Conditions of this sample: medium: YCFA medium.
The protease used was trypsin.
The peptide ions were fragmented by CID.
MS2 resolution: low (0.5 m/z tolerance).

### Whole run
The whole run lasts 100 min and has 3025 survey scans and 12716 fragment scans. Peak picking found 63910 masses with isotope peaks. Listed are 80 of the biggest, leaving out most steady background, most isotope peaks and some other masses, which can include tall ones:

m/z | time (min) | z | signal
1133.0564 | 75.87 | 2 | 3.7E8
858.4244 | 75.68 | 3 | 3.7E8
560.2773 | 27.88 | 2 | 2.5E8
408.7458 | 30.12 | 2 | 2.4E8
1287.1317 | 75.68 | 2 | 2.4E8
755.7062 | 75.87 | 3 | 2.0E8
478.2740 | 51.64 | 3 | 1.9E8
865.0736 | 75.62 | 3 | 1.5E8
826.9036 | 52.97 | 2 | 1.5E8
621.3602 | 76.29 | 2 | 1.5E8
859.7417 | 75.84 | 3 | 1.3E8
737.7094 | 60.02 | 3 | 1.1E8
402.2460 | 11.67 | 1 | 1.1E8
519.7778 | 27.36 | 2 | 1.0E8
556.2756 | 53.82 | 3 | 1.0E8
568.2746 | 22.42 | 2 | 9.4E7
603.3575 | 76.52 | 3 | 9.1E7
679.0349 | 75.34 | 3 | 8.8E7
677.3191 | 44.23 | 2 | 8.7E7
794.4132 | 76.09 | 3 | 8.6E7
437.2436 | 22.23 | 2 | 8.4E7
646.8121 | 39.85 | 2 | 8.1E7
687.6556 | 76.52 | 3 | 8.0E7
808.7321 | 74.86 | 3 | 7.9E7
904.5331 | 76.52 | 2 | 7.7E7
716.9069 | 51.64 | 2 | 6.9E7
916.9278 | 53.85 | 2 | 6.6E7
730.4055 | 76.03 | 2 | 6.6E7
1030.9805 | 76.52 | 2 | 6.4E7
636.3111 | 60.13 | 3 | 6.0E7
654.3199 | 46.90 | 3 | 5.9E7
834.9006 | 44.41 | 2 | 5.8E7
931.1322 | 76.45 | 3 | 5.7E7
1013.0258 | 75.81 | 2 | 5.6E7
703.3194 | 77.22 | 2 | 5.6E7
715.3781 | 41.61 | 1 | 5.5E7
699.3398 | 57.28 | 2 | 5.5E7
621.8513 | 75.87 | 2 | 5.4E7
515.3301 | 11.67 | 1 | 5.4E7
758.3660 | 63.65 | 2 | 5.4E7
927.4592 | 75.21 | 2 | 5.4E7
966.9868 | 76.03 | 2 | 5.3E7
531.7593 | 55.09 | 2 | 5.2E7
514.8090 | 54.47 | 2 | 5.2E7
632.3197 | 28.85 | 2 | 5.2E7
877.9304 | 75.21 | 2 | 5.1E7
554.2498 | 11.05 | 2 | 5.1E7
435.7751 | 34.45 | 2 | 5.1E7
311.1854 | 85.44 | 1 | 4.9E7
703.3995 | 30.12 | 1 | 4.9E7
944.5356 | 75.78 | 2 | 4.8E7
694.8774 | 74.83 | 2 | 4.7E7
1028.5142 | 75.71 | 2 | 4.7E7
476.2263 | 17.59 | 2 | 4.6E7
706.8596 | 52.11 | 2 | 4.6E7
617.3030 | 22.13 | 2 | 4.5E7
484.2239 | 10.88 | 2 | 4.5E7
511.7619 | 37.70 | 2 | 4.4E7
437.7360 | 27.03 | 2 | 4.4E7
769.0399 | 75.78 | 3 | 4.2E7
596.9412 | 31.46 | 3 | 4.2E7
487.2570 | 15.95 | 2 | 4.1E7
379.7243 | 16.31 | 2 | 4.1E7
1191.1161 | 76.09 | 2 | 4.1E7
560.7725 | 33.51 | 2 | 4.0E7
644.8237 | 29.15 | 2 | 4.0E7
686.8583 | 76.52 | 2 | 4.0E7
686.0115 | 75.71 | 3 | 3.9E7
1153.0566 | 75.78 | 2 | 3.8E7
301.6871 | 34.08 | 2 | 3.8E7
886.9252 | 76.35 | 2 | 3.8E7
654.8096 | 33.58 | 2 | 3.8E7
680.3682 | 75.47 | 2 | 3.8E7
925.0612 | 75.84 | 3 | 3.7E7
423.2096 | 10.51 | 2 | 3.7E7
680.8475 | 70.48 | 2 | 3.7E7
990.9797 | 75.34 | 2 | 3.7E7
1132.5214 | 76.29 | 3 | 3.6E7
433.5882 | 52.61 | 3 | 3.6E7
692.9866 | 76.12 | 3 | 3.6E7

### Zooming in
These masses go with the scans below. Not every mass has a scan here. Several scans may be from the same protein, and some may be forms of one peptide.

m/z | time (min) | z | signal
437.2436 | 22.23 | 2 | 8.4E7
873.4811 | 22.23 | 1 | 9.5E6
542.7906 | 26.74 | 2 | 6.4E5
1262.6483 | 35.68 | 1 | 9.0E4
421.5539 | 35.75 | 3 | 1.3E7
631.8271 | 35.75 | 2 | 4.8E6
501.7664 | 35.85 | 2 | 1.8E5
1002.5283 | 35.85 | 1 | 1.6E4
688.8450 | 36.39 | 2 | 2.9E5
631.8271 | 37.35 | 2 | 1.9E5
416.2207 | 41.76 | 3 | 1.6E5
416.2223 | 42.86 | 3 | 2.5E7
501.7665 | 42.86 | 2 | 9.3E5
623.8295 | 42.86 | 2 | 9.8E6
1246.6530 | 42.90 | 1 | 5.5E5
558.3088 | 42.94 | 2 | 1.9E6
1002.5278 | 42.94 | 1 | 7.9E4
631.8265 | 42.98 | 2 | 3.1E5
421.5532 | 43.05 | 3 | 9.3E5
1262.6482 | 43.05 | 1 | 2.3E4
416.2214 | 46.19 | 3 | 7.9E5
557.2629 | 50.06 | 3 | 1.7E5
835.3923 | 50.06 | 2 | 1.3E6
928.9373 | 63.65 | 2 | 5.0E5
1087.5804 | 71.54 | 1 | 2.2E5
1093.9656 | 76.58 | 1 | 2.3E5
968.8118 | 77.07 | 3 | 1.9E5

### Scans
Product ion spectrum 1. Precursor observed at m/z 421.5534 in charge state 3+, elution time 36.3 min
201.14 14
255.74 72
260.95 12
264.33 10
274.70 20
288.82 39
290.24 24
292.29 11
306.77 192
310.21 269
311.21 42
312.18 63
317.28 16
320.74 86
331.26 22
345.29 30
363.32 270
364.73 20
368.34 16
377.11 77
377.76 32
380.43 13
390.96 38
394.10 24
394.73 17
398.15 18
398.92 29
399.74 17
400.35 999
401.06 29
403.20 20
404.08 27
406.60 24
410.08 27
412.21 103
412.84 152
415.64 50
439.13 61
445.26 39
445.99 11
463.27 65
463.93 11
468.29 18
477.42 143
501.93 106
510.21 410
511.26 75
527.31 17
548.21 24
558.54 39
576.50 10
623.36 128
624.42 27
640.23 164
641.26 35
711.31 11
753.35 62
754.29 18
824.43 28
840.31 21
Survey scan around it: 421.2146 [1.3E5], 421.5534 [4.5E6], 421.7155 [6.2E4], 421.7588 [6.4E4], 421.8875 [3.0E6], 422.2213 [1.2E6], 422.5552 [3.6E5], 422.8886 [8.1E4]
Best hit: M(+15.99)IHEIIAEYK (prob. 0.99)
Protein: Putative endopeptidase (SAMN02745229_03745, A0A1M6EM26, Butyrivibrio fibrisolvens)
Labelled peaks: y2 = 310.21 | y3 = 439.13 | y4 = 510.21 | y5 = 623.36 | y8^2 = 501.93 | b5 = 640.23 | b5^2 = 320.74 | b6 = 753.35 | b6^2 = 377.11 | b7 = 824.43 | b7^2 = 412.84 | b8^2 = 477.42 | y4 M+1 = 511.26 | y5 M+1 = 624.42 | b5 M+1 = 641.26 | b6 M+1 = 754.29

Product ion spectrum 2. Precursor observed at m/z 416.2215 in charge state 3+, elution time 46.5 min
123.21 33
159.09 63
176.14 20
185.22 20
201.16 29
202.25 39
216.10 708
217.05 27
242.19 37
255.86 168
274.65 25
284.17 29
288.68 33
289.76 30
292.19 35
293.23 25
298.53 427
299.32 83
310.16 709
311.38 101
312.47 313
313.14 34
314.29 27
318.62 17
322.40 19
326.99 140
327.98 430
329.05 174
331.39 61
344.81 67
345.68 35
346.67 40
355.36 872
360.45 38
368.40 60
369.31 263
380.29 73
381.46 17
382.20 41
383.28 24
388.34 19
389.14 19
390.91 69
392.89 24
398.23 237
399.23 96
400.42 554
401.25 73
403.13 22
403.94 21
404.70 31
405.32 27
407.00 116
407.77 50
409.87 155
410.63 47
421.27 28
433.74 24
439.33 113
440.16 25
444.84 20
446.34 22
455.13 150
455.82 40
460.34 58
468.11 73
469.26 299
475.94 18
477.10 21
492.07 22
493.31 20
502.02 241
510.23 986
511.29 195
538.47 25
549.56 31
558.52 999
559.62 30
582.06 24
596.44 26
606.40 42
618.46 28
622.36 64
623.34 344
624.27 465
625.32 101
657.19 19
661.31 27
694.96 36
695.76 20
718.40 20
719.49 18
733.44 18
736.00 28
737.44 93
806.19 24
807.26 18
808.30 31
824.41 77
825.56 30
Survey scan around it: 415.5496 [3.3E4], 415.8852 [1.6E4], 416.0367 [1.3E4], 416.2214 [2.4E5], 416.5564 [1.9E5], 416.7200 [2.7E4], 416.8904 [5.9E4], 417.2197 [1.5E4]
Against scan 1, the neutral mass is about 16.00 Da lighter. Shared peaks include that scan's y2, y3, y4, y5 and y8^2. Moved by the same mass, divided by the ion's charge: that scan's b5 to 624.27, b6 to 737.44, b6^2 to 369.31, b8^2 to 469.26.
Best hit: MIHEIIAEYK (prob. 0.99)
Protein: Putative endopeptidase (SAMN02745229_03745, A0A1M6EM26, Butyrivibrio fibrisolvens)
Labelled peaks: y2 = 310.16 | y3 = 439.33 | y4 = 510.23 | y4^2 = 255.86 | y5 = 623.34 | y8^2 = 502.02 | y9^2 = 558.52 | b3 = 382.20 | b5 = 624.27 | b6 = 737.44 | b6^2 = 369.31 | b8^2 = 469.26 | y2-18 = 292.19 | y5^2 or b5^2 = 312.47 | y3 M+1 = 440.16 | b5 M+1 = 625.32

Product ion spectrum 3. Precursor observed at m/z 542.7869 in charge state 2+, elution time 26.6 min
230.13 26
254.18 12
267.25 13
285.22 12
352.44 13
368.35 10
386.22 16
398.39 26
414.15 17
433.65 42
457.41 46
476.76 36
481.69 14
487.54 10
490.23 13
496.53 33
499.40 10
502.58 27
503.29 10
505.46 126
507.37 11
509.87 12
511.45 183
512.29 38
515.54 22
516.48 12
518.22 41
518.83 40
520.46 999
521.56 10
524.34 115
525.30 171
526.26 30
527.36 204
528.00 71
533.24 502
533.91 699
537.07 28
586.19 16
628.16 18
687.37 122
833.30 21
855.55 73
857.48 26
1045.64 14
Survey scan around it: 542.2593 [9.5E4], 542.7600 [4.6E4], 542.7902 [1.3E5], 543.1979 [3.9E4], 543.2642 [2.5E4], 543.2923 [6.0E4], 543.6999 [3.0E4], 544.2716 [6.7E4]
Best hit: LNGITEARPN (prob. 0.90)
Protein: Putative endopeptidase (SAMN02745229_03745, A0A1M6EM26, Butyrivibrio fibrisolvens)
Labelled peaks: y2 = 230.13 | y4 = 457.41 | y6 = 687.37 | y8 = 857.48 | b4 = 398.39 | b8 = 855.55 | parent-18^2 = 533.91

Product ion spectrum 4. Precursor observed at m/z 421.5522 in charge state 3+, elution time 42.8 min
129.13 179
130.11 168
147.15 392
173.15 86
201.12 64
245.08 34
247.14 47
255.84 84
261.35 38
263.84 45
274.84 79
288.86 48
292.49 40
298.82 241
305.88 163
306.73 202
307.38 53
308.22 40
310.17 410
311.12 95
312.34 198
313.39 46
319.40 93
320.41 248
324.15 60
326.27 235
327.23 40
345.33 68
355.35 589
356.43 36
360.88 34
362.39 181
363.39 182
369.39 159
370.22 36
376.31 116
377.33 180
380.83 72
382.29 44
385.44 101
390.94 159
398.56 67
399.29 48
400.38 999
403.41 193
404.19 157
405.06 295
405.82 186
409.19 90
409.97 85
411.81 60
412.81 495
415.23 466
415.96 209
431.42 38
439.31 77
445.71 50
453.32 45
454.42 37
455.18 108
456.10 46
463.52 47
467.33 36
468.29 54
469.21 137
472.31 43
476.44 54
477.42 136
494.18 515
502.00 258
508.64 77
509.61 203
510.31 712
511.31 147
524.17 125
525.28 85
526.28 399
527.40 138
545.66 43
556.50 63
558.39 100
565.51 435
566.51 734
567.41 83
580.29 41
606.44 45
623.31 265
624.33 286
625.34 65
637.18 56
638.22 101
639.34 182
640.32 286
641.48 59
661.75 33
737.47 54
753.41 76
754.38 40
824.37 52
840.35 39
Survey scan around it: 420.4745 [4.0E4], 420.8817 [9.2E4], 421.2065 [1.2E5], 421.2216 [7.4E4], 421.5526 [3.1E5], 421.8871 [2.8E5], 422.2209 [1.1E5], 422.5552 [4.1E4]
The same precursor as scan 1, but 6 min later. Shared peaks include scan 1's b7, b7^2, b8^2, y2, y3, y4, y5 and y8^2.
Best hit: M(+15.99)IHEIIAEYK (prob. 0.95); MIH(+15.99)EIIAEYK (prob. 0.05)
These differ only in where the modification sits.
Protein: Putative endopeptidase (SAMN02745229_03745, A0A1M6EM26, Butyrivibrio fibrisolvens)
Labelled peaks, assuming the first: y1 = 147.15 | y2 = 310.17 | y3 = 439.31 | y4 = 510.31 | y4^2 = 255.84 | y5 = 623.31 | y5^2 = 312.34 | y8^2 = 502.00 | y9^2 = 558.39 | b5 = 640.32 | b6 = 753.41 | b6^2 = 377.33 | b7 = 824.37 | b7^2 = 412.81 | b8^2 = 477.42 | y1-18 = 129.13 | y4 M+1 = 511.31 | b5 M+1 = 641.48 | b6 M+1 = 754.38

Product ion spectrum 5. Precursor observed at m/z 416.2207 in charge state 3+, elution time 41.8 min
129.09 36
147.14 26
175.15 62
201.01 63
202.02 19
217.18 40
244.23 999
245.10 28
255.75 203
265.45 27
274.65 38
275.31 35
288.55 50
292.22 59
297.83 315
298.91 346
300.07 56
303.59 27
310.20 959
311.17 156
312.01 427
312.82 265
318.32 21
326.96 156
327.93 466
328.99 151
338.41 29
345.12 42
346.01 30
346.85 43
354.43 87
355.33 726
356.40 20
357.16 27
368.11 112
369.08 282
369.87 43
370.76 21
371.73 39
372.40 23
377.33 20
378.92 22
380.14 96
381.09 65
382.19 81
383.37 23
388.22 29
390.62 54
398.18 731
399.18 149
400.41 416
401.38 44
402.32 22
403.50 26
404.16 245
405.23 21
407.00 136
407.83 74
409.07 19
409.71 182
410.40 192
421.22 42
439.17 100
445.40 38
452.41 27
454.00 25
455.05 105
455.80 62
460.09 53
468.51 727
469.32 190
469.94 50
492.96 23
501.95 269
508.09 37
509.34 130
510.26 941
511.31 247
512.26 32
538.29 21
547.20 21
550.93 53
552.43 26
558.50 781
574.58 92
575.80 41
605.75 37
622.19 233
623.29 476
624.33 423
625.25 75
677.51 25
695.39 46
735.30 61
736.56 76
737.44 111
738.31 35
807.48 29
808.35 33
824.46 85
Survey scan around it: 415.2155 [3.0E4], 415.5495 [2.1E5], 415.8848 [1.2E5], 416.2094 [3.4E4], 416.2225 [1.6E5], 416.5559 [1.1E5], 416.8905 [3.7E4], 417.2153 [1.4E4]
The same precursor as scan 2, but 5 min earlier. Recurring here: scan 2's b6, y2, y3, y4, y4^2, y5, y8^2 and y9^2.
Best hit: MIHEIIAEYK (prob. 0.99)
Protein: Putative endopeptidase (SAMN02745229_03745, A0A1M6EM26, Butyrivibrio fibrisolvens)
Labelled peaks: y1 = 147.14 | y2 = 310.20 | y3 = 439.17 | y4 = 510.26 | y4^2 = 255.75 | y5 = 623.29 | y8^2 = 501.95 | y9^2 = 558.50 | b3 = 382.19 | b6 = 737.44 | b7 = 808.35 | y2-18 = 292.22 | y3-18 = 421.22 | a2 = 217.18 | b6^2 or y6^2 = 369.08 | parent-18^3 = 410.40 | b3 M+1 = 383.37 | b6 M+1 = 738.31

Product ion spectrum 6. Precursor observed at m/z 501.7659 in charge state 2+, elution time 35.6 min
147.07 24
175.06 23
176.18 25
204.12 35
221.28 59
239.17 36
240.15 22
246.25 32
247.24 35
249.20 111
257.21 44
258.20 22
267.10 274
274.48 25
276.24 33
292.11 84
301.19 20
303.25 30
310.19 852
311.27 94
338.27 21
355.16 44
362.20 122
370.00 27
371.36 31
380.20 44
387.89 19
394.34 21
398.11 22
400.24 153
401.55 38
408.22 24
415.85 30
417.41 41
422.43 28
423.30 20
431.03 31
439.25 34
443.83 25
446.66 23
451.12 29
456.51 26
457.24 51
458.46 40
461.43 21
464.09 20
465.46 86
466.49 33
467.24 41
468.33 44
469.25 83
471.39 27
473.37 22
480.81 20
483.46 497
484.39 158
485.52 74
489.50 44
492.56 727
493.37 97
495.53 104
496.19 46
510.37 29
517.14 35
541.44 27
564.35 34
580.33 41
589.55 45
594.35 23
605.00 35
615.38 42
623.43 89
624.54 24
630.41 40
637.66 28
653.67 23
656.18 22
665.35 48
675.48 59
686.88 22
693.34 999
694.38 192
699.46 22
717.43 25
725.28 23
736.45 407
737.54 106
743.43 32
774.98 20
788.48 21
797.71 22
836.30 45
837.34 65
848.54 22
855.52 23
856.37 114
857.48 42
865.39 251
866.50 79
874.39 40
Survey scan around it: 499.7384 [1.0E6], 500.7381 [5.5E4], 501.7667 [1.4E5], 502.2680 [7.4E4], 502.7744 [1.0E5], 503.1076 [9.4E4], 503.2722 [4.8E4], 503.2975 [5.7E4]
Compared with scan 5, this peptide measures about 244.12 Da lighter. Recurring here: that scan's y1, y2, y3 and y5. Shifted by that mass: scan 5's b7 to 564.35 (b5 here).
Best hit: HEIIAEYK (prob. 0.99)
Protein: Putative endopeptidase (SAMN02745229_03745, A0A1M6EM26, Butyrivibrio fibrisolvens)
Labelled peaks: y1 = 147.07 | y2 = 310.19 | y3 = 439.25 | y5 = 623.43 | y6 = 736.45 | y7 = 865.39 | b2 = 267.10 | b3 = 380.20 | b5 = 564.35 | b6 = 693.34 | b7 = 856.37 | y2-18 = 292.11 | b2-18 = 249.20 | b3-18 = 362.20 | a2 = 239.17 | parent-18^2 = 492.56 | y5 M+1 = 624.54 | b6 M+1 = 694.38 | y6 M+1 = 737.54 | b7 M+1 = 857.48 | y7 M+1 = 866.50

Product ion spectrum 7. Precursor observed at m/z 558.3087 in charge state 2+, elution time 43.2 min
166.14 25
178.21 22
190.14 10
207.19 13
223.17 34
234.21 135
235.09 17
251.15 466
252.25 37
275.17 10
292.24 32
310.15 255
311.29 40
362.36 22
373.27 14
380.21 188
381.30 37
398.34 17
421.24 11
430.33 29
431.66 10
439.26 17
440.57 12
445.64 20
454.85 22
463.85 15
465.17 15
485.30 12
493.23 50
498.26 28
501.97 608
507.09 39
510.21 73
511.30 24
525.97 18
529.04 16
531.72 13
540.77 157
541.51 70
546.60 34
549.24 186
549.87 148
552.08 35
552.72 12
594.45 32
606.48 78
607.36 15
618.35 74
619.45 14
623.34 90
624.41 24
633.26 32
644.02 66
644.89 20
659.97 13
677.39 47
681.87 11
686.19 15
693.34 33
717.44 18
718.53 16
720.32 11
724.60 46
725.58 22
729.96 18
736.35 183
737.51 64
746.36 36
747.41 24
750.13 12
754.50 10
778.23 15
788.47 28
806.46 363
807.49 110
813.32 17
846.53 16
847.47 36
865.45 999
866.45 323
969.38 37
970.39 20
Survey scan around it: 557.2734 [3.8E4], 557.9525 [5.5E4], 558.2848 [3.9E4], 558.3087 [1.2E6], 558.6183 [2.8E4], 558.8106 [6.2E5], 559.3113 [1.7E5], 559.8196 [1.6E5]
Against scan 6, this peptide measures about 113.09 Da heavier. Recurring here: scan 6's y2, y5, y6 and y7. Moved by the same mass: that scan's b2 to 380.21 (b3 here), b5 to 677.39 (b6 here), b6 to 806.46 (b7 here), b7 to 969.38 (b8 here).
Best hit: IHEIIAEYK (prob. 0.99)
Protein: Putative endopeptidase (SAMN02745229_03745, A0A1M6EM26, Butyrivibrio fibrisolvens)
Labelled peaks: y2 = 310.15 | y4 = 510.21 | y5 = 623.34 | y6 = 736.35 | y7 = 865.45 | y8^2 = 501.97 | b2 = 251.15 | b3 = 380.21 | b6 = 677.39 | b7 = 806.46 | b8 = 969.38 | y2-18 = 292.24 | y7-18 = 847.47 | b7-18 = 788.47 | a2 = 223.17 | parent-18^2 = 549.24 | b3 M+1 = 381.30 | y4 M+1 = 511.30 | y5 M+1 = 624.41 | y6 M+1 = 737.51 | b7 M+1 = 807.49 | y7 M+1 = 866.45 | b8 M+1 = 970.39

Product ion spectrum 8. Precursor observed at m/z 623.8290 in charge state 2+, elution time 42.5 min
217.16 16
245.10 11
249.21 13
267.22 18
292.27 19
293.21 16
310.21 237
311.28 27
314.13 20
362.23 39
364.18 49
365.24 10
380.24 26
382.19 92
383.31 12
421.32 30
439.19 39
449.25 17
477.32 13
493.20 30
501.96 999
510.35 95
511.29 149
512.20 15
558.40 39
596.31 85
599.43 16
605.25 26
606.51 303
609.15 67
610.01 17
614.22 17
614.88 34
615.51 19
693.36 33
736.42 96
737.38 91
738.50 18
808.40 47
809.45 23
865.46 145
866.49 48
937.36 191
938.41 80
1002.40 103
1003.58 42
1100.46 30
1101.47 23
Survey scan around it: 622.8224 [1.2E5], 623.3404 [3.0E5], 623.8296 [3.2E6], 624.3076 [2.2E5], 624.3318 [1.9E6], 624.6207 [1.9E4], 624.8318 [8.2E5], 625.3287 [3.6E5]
The same neutral mass as scan 2, at another charge, but 4 min earlier. Recurring here: that scan's b3, y2, y3, y4, y8^2 and y9^2.
Best hit: MIHEIIAEYK (prob. 0.99)
Protein: Putative endopeptidase (SAMN02745229_03745, A0A1M6EM26, Butyrivibrio fibrisolvens)
Labelled peaks: y2 = 310.21 | y3 = 439.19 | y4 = 510.35 | y6 = 736.42 | y7 = 865.46 | y8 = 1002.40 | y8^2 = 501.96 | y9^2 = 558.40 | b2 = 245.10 | b3 = 382.19 | b4 = 511.29 | b7 = 808.40 | b8 = 937.36 | b9 = 1100.46 | y3-18 = 421.32 | y5-18 = 605.25 | b3-18 = 364.18 | a2 = 217.16 | a5 = 596.31 | parent-18^2 = 614.88 | b3-18 M+1 = 365.24 | b3 M+1 = 383.31 | b4 M+1 = 512.20 | b7 M+1 = 809.45 | y7 M+1 = 866.49 | b8 M+1 = 938.41 | y8 M+1 = 1003.58 | b9 M+1 = 1101.47

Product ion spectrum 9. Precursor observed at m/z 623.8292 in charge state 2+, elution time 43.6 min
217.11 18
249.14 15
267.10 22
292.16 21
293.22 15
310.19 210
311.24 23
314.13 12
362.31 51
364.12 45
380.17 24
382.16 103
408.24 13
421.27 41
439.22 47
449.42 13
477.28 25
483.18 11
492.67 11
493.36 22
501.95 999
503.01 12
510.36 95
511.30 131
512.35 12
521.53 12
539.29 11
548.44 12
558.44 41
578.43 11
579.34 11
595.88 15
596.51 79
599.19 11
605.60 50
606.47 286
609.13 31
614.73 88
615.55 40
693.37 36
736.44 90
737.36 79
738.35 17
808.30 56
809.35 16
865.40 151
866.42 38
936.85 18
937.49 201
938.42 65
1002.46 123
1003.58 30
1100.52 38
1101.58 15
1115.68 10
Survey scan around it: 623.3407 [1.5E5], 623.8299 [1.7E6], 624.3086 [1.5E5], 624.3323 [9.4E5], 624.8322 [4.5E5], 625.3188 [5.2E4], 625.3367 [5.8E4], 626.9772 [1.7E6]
The same precursor as scan 8. Recurring here: scan 8's y2, y3, y4, y6, y7, y8, y8^2 and y9^2.
Best hit: MIHEIIAEYK (prob. 0.99)
Protein: Putative endopeptidase (SAMN02745229_03745, A0A1M6EM26, Butyrivibrio fibrisolvens)
Labelled peaks: y2 = 310.19 | y3 = 439.22 | y4 = 510.36 | y6 = 736.44 | y7 = 865.40 | y8 = 1002.46 | y8^2 = 501.95 | y9^2 = 558.44 | b3 = 382.16 | b4 = 511.30 | b6 = 737.36 | b7 = 808.30 | b8 = 937.49 | b9 = 1100.52 | y2-18 = 292.16 | y3-18 = 421.27 | b3-18 = 364.12 | parent-18^2 = 614.73 | b4 M+1 = 512.35 | b6 M+1 = 738.35 | b7 M+1 = 809.35 | y7 M+1 = 866.42 | b8 M+1 = 938.42 | y8 M+1 = 1003.58 | b9 M+1 = 1101.58

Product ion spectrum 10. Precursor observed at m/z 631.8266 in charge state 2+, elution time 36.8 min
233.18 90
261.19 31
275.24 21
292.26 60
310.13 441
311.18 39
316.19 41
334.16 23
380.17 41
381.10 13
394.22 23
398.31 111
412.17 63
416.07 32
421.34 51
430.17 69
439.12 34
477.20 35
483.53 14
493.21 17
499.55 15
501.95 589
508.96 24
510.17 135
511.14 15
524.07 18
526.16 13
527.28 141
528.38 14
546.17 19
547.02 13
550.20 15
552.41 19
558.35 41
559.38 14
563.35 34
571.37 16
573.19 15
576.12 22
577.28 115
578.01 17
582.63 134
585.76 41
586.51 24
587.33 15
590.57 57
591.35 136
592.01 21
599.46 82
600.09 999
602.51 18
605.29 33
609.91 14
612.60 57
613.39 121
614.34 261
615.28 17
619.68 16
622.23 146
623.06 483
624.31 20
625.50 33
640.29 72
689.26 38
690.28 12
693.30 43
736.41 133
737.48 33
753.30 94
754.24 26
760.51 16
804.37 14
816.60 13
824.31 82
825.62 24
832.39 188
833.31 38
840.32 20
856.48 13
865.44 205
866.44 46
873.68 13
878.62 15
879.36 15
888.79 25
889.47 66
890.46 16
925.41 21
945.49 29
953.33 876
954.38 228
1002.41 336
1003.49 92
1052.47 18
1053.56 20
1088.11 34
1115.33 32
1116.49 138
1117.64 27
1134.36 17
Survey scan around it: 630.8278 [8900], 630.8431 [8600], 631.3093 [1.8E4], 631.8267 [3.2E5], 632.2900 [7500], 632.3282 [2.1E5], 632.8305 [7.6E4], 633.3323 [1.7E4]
Same neutral mass as scan 1, at another charge. Recurring here: scan 1's b5, b6, b7, y2, y3, y4 and y8^2.
Best hit: M(+15.99)IHEIIAEYK (prob. 0.99)
Protein: Putative endopeptidase (SAMN02745229_03745, A0A1M6EM26, Butyrivibrio fibrisolvens)
Labelled peaks: y2 = 310.13 | y3 = 439.12 | y4 = 510.17 | y6 = 736.41 | y7 = 865.44 | y8 = 1002.41 | y8^2 = 501.95 | y9^2 = 558.35 | b2 = 261.19 | b3 = 398.31 | b4 = 527.28 | b5 = 640.29 | b6 = 753.30 | b7 = 824.31 | b8 = 953.33 | b9 = 1116.49 | y5-18 = 605.29 | b3-18 = 380.17 | b5-18 = 622.23 | a2 = 233.18 | a8 = 925.41 | b3-18 M+1 = 381.10 | y4 M+1 = 511.14 | b4 M+1 = 528.38 | y6 M+1 = 737.48 | b6 M+1 = 754.24 | y7 M+1 = 866.44 | b8 M+1 = 954.38 | y8 M+1 = 1003.49 | b9 M+1 = 1117.64

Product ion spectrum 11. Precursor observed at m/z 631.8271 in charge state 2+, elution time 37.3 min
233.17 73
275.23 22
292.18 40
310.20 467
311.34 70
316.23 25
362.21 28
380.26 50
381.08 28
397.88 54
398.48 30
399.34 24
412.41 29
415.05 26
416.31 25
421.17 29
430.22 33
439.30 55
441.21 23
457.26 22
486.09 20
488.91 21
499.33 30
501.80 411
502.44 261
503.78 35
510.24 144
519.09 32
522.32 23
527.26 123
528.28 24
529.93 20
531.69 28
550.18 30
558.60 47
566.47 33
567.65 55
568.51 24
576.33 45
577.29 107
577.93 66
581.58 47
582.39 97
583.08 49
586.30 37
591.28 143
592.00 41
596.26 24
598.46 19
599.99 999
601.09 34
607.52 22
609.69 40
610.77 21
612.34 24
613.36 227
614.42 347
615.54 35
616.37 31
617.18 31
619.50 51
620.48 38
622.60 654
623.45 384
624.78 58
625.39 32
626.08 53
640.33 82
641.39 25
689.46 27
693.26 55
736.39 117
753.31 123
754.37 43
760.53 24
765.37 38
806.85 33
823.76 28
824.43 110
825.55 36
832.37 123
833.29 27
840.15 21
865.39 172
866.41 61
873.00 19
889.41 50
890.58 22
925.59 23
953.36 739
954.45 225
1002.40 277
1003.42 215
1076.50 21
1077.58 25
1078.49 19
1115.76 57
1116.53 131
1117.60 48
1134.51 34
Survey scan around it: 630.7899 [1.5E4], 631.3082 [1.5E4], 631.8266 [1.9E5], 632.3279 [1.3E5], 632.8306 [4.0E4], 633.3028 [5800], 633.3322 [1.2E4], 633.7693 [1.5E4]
The same precursor as scan 10. Recurring here: that scan's b9, y2, y3, y4, y6, y7, y8 and y8^2.
Best hit: M(+15.99)IHEIIAEYK (prob. 0.99)
Protein: Putative endopeptidase (SAMN02745229_03745, A0A1M6EM26, Butyrivibrio fibrisolvens)
Labelled peaks: y2 = 310.20 | y3 = 439.30 | y4 = 510.24 | y6 = 736.39 | y7 = 865.39 | y8 = 1002.40 | y8^2 = 501.80 | b4 = 527.26 | b5 = 640.33 | b6 = 753.31 | b7 = 824.43 | b8 = 953.36 | b9 = 1116.53 | y2-18 = 292.18 | y3-18 = 421.17 | b3-18 = 380.26 | a2 = 233.17 | a5 = 612.34 | parent-18^2 = 622.60 | b4 M+1 = 528.28 | b5 M+1 = 641.39 | b6 M+1 = 754.37 | b7 M+1 = 825.55 | y7 M+1 = 866.41 | b8 M+1 = 954.45 | y8 M+1 = 1003.42 | b9 M+1 = 1117.60

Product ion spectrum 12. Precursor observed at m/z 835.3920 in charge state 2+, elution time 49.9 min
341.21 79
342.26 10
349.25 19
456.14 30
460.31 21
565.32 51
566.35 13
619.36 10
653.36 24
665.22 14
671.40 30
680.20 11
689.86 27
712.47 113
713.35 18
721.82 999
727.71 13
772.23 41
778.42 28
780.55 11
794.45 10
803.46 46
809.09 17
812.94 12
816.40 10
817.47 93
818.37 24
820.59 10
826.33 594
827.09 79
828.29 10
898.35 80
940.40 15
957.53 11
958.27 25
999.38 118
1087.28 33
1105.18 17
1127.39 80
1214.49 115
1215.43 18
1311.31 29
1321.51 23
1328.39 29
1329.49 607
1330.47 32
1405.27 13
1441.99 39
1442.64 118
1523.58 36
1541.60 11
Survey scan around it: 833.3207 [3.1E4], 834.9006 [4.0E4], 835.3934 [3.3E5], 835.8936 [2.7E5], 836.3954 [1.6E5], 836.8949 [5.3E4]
Best hit: NIIN(+0.98)SQTWM(+15.99)SETTK (prob. 0.98)
Protein: Putative endopeptidase (SAMN02745229_03745, A0A1M6EM26, Butyrivibrio fibrisolvens)
Labelled peaks: y5 = 565.32 | y6 = 712.47 | y7 = 898.35 | y8 = 999.38 | y9 = 1127.39 | y10 = 1214.49 | y11 = 1329.49 | y12 = 1442.64 | y12^2 = 721.82 | y13^2 = 778.42 | b3 = 341.21 | b4 = 456.14 | b6 = 671.40 | b7 = 772.23 | b11 = 1321.51 | b13 = 1523.58 | y4-18 = 460.31 | b6-18 = 653.36 | b8-18 = 940.40 | parent-18^2 = 826.33 | y5 M+1 = 566.35 | y6 M+1 = 713.35 | y10 M+1 = 1215.43 | y11 M+1 = 1330.47

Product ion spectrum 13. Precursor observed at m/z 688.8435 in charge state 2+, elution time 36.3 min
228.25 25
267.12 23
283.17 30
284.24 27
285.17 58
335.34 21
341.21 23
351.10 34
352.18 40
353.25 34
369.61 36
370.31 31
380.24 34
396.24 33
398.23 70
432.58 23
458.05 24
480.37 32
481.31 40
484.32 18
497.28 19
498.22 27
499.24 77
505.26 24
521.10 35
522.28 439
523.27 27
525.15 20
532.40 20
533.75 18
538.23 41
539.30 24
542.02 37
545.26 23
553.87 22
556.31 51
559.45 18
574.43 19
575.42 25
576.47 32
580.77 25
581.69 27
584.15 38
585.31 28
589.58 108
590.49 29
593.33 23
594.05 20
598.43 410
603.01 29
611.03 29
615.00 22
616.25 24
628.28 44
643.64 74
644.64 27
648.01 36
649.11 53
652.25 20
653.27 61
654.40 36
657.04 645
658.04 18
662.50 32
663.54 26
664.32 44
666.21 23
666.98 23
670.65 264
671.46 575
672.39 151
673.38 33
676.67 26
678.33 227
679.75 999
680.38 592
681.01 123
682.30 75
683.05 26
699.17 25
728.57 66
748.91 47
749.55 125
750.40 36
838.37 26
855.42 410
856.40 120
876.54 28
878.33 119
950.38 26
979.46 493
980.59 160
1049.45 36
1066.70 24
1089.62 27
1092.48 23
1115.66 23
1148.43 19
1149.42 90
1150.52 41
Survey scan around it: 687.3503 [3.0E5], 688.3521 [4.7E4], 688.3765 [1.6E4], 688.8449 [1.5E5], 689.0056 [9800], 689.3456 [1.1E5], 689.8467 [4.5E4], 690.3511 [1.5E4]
Relative to scan 3, this peptide measures about 292.11 Da heavier. Shared peaks include scan 3's b4 and b8. Shifted by that mass: that scan's y2 to 522.28 (y4 here), y4 to 749.55 (y6 here), y6 to 979.46 (y8 here), y8 to 1149.42 (y10 here).
Best hit: LNGITEARPNEY (prob. 0.99)
Protein: Putative endopeptidase (SAMN02745229_03745, A0A1M6EM26, Butyrivibrio fibrisolvens)
Labelled peaks: y4 = 522.28 | y5 = 678.33 | y6 = 749.55 | y7 = 878.33 | y8 = 979.46 | y9 = 1092.48 | y10 = 1149.42 | b2 = 228.25 | b3 = 285.17 | b4 = 398.23 | b5 = 499.24 | b6 = 628.28 | b8 = 855.42 | b10 = 1066.70 | b11^2 = 598.43 | b3-18 = 267.12 | b4-18 = 380.24 | b7-17 = 682.30 | b8-17 = 838.37 | b10-17 = 1049.45 | a4 = 370.31 | parent-18^2 = 679.75 | y4 M+1 = 523.27 | y6 M+1 = 750.40 | b8 M+1 = 856.40 | y8 M+1 = 980.59 | y10 M+1 = 1150.52

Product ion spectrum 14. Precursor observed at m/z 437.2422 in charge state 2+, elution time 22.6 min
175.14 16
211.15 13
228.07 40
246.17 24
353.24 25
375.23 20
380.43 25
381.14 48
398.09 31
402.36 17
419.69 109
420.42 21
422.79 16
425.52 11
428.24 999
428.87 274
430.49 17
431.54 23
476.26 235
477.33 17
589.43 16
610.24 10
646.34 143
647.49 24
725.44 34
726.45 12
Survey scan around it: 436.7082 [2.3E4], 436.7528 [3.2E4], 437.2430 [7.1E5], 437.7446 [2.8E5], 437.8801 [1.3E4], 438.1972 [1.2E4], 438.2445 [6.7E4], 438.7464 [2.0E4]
Compared with scan 3, the neutral mass is about 211.09 Da lighter. Shifted by that mass: scan 3's y4 to 246.17 (y2 here), y6 to 476.26 (y4 here), y8 to 646.34 (y6 here).
Best hit: LNGITEAR (prob. 0.99)
Protein: Putative endopeptidase (SAMN02745229_03745, A0A1M6EM26, Butyrivibrio fibrisolvens)
Labelled peaks: y1 = 175.14 | y2 = 246.17 | y3 = 375.23 | y4 = 476.26 | y6 = 646.34 | b2-17 = 211.15 | b4-17 = 381.14 | parent-18^2 = 428.24 | y4 M+1 = 477.33 | y6 M+1 = 647.49

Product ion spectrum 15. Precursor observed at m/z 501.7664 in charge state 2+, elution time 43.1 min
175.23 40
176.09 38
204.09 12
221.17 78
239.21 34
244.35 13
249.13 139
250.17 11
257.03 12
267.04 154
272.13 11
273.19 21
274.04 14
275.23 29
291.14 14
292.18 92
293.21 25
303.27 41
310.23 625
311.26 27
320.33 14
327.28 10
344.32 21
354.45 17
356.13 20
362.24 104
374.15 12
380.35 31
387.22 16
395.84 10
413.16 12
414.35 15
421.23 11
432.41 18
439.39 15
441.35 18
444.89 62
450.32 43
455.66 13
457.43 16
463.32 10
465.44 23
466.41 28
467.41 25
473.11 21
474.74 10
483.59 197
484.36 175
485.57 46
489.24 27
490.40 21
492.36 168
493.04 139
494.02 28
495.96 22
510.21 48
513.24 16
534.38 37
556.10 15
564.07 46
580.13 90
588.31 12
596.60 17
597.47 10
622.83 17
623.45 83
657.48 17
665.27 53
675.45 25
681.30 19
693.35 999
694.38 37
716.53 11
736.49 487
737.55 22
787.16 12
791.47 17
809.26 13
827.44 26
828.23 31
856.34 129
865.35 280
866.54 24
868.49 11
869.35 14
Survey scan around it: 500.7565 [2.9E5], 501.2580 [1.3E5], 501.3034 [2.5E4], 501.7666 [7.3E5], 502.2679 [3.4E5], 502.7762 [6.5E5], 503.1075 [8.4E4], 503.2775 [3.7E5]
The same precursor as scan 6, but 7 min later. Shared peaks include scan 6's b2, b6, b7, y2, y5, y6 and y7.
Best hit: HEIIAEYK (prob. 0.99)
Protein: Putative endopeptidase (SAMN02745229_03745, A0A1M6EM26, Butyrivibrio fibrisolvens)
Labelled peaks: y2 = 310.23 | y4 = 510.21 | y5 = 623.45 | y6 = 736.49 | y7 = 865.35 | b2 = 267.04 | b6 = 693.35 | b7 = 856.34 | y2-18 = 292.18 | b2-18 = 249.13 | b3-18 = 362.24 | a2 = 239.21 | a6 = 665.27 | b6 M+1 = 694.38 | y6 M+1 = 737.55 | y7 M+1 = 866.54

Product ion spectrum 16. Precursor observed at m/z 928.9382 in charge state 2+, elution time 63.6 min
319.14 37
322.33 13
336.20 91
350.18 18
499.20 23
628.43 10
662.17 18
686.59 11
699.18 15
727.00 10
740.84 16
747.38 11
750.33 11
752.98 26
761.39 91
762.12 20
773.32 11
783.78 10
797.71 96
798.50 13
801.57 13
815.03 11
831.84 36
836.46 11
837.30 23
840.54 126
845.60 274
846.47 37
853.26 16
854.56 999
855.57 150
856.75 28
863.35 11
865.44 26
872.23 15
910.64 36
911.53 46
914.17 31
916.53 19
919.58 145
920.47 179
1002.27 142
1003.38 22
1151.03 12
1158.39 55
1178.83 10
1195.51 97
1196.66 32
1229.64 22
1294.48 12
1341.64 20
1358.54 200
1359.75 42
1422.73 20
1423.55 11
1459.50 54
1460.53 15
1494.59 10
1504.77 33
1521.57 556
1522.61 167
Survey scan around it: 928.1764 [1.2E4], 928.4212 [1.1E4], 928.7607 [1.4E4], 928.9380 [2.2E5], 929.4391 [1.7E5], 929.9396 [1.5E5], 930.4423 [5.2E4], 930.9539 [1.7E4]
Compared with scan 13, the neutral mass is about 480.19 Da heavier. The peaks in common include scan 13's b5. Moved by the same mass: that scan's y4 to 1002.27 (y7 here), y5 to 1158.39 (y8 here), y8 to 1459.50 (y11 here).
Best hit: LNGITEARPNEYYWM (prob. 0.99)
Protein: Putative endopeptidase (SAMN02745229_03745, A0A1M6EM26, Butyrivibrio fibrisolvens)
Labelled peaks: y2 = 336.20 | y4 = 662.17 | y7 = 1002.27 | y8 = 1158.39 | y11 = 1459.50 | b5 = 499.20 | b11 = 1195.51 | b13 = 1521.57 | b13^2 = 761.39 | b14^2 = 854.56 | b8-18 = 837.30 | b12-17 = 1341.64 | b12 or y10 = 1358.54 | parent-18^2 = 919.58 | y7 M+1 = 1003.38 | b11 M+1 = 1196.66 | y11 M+1 = 1460.53 | b13 M+1 = 1522.61

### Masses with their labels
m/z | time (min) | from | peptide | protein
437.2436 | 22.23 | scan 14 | LNGITEAR | Putative endopeptidase (A0A1M6EM26)
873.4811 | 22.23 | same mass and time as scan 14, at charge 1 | LNGITEAR | Putative endopeptidase (A0A1M6EM26)
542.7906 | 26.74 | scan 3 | LNGITEARPN | Putative endopeptidase (A0A1M6EM26)
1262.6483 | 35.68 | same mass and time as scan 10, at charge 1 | M(+15.99)IHEIIAEYK | Putative endopeptidase (A0A1M6EM26)
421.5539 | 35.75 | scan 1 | M(+15.99)IHEIIAEYK | Putative endopeptidase (A0A1M6EM26)
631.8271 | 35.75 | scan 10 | M(+15.99)IHEIIAEYK | Putative endopeptidase (A0A1M6EM26)
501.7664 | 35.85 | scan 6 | HEIIAEYK | Putative endopeptidase (A0A1M6EM26)
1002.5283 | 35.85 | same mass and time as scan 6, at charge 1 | HEIIAEYK | Putative endopeptidase (A0A1M6EM26)
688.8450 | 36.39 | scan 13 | LNGITEARPNEY | Putative endopeptidase (A0A1M6EM26)
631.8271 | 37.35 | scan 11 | M(+15.99)IHEIIAEYK | Putative endopeptidase (A0A1M6EM26)
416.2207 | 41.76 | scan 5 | MIHEIIAEYK | Putative endopeptidase (A0A1M6EM26)
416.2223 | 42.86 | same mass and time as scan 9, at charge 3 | MIHEIIAEYK | Putative endopeptidase (A0A1M6EM26)
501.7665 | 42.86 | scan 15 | HEIIAEYK | Putative endopeptidase (A0A1M6EM26)
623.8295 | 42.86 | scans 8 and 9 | MIHEIIAEYK | Putative endopeptidase (A0A1M6EM26)
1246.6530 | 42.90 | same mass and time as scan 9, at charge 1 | MIHEIIAEYK | Putative endopeptidase (A0A1M6EM26)
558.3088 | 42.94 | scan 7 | IHEIIAEYK | Putative endopeptidase (A0A1M6EM26)
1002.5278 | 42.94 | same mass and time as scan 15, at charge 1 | HEIIAEYK | Putative endopeptidase (A0A1M6EM26)
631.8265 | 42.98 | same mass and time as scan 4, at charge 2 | M(+15.99)IHEIIAEYK (site uncertain) | Putative endopeptidase (A0A1M6EM26)
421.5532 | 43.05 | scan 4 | M(+15.99)IHEIIAEYK (site uncertain) | Putative endopeptidase (A0A1M6EM26)
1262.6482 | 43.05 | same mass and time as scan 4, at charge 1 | M(+15.99)IHEIIAEYK (site uncertain) | Putative endopeptidase (A0A1M6EM26)
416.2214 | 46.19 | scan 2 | MIHEIIAEYK | Putative endopeptidase (A0A1M6EM26)
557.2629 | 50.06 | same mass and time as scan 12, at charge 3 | NIIN(+0.98)SQTWM(+15.99)SETTK | Putative endopeptidase (A0A1M6EM26)
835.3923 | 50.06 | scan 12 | NIIN(+0.98)SQTWM(+15.99)SETTK | Putative endopeptidase (A0A1M6EM26)
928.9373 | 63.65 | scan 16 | LNGITEARPNEYYWM | Putative endopeptidase (A0A1M6EM26)
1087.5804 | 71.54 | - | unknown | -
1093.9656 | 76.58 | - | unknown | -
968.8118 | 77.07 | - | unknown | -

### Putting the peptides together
- Scans 1, 2, 3, 4, 5, 6, 7, 8, 9, 10, 11, 12, 13, 14, 15 and 16: 8 peptides of Putative endopeptidase (SAMN02745229_03745, A0A1M6EM26, Butyrivibrio fibrisolvens). These scans cover residues 347-361 and 392-415 of its 685 residues.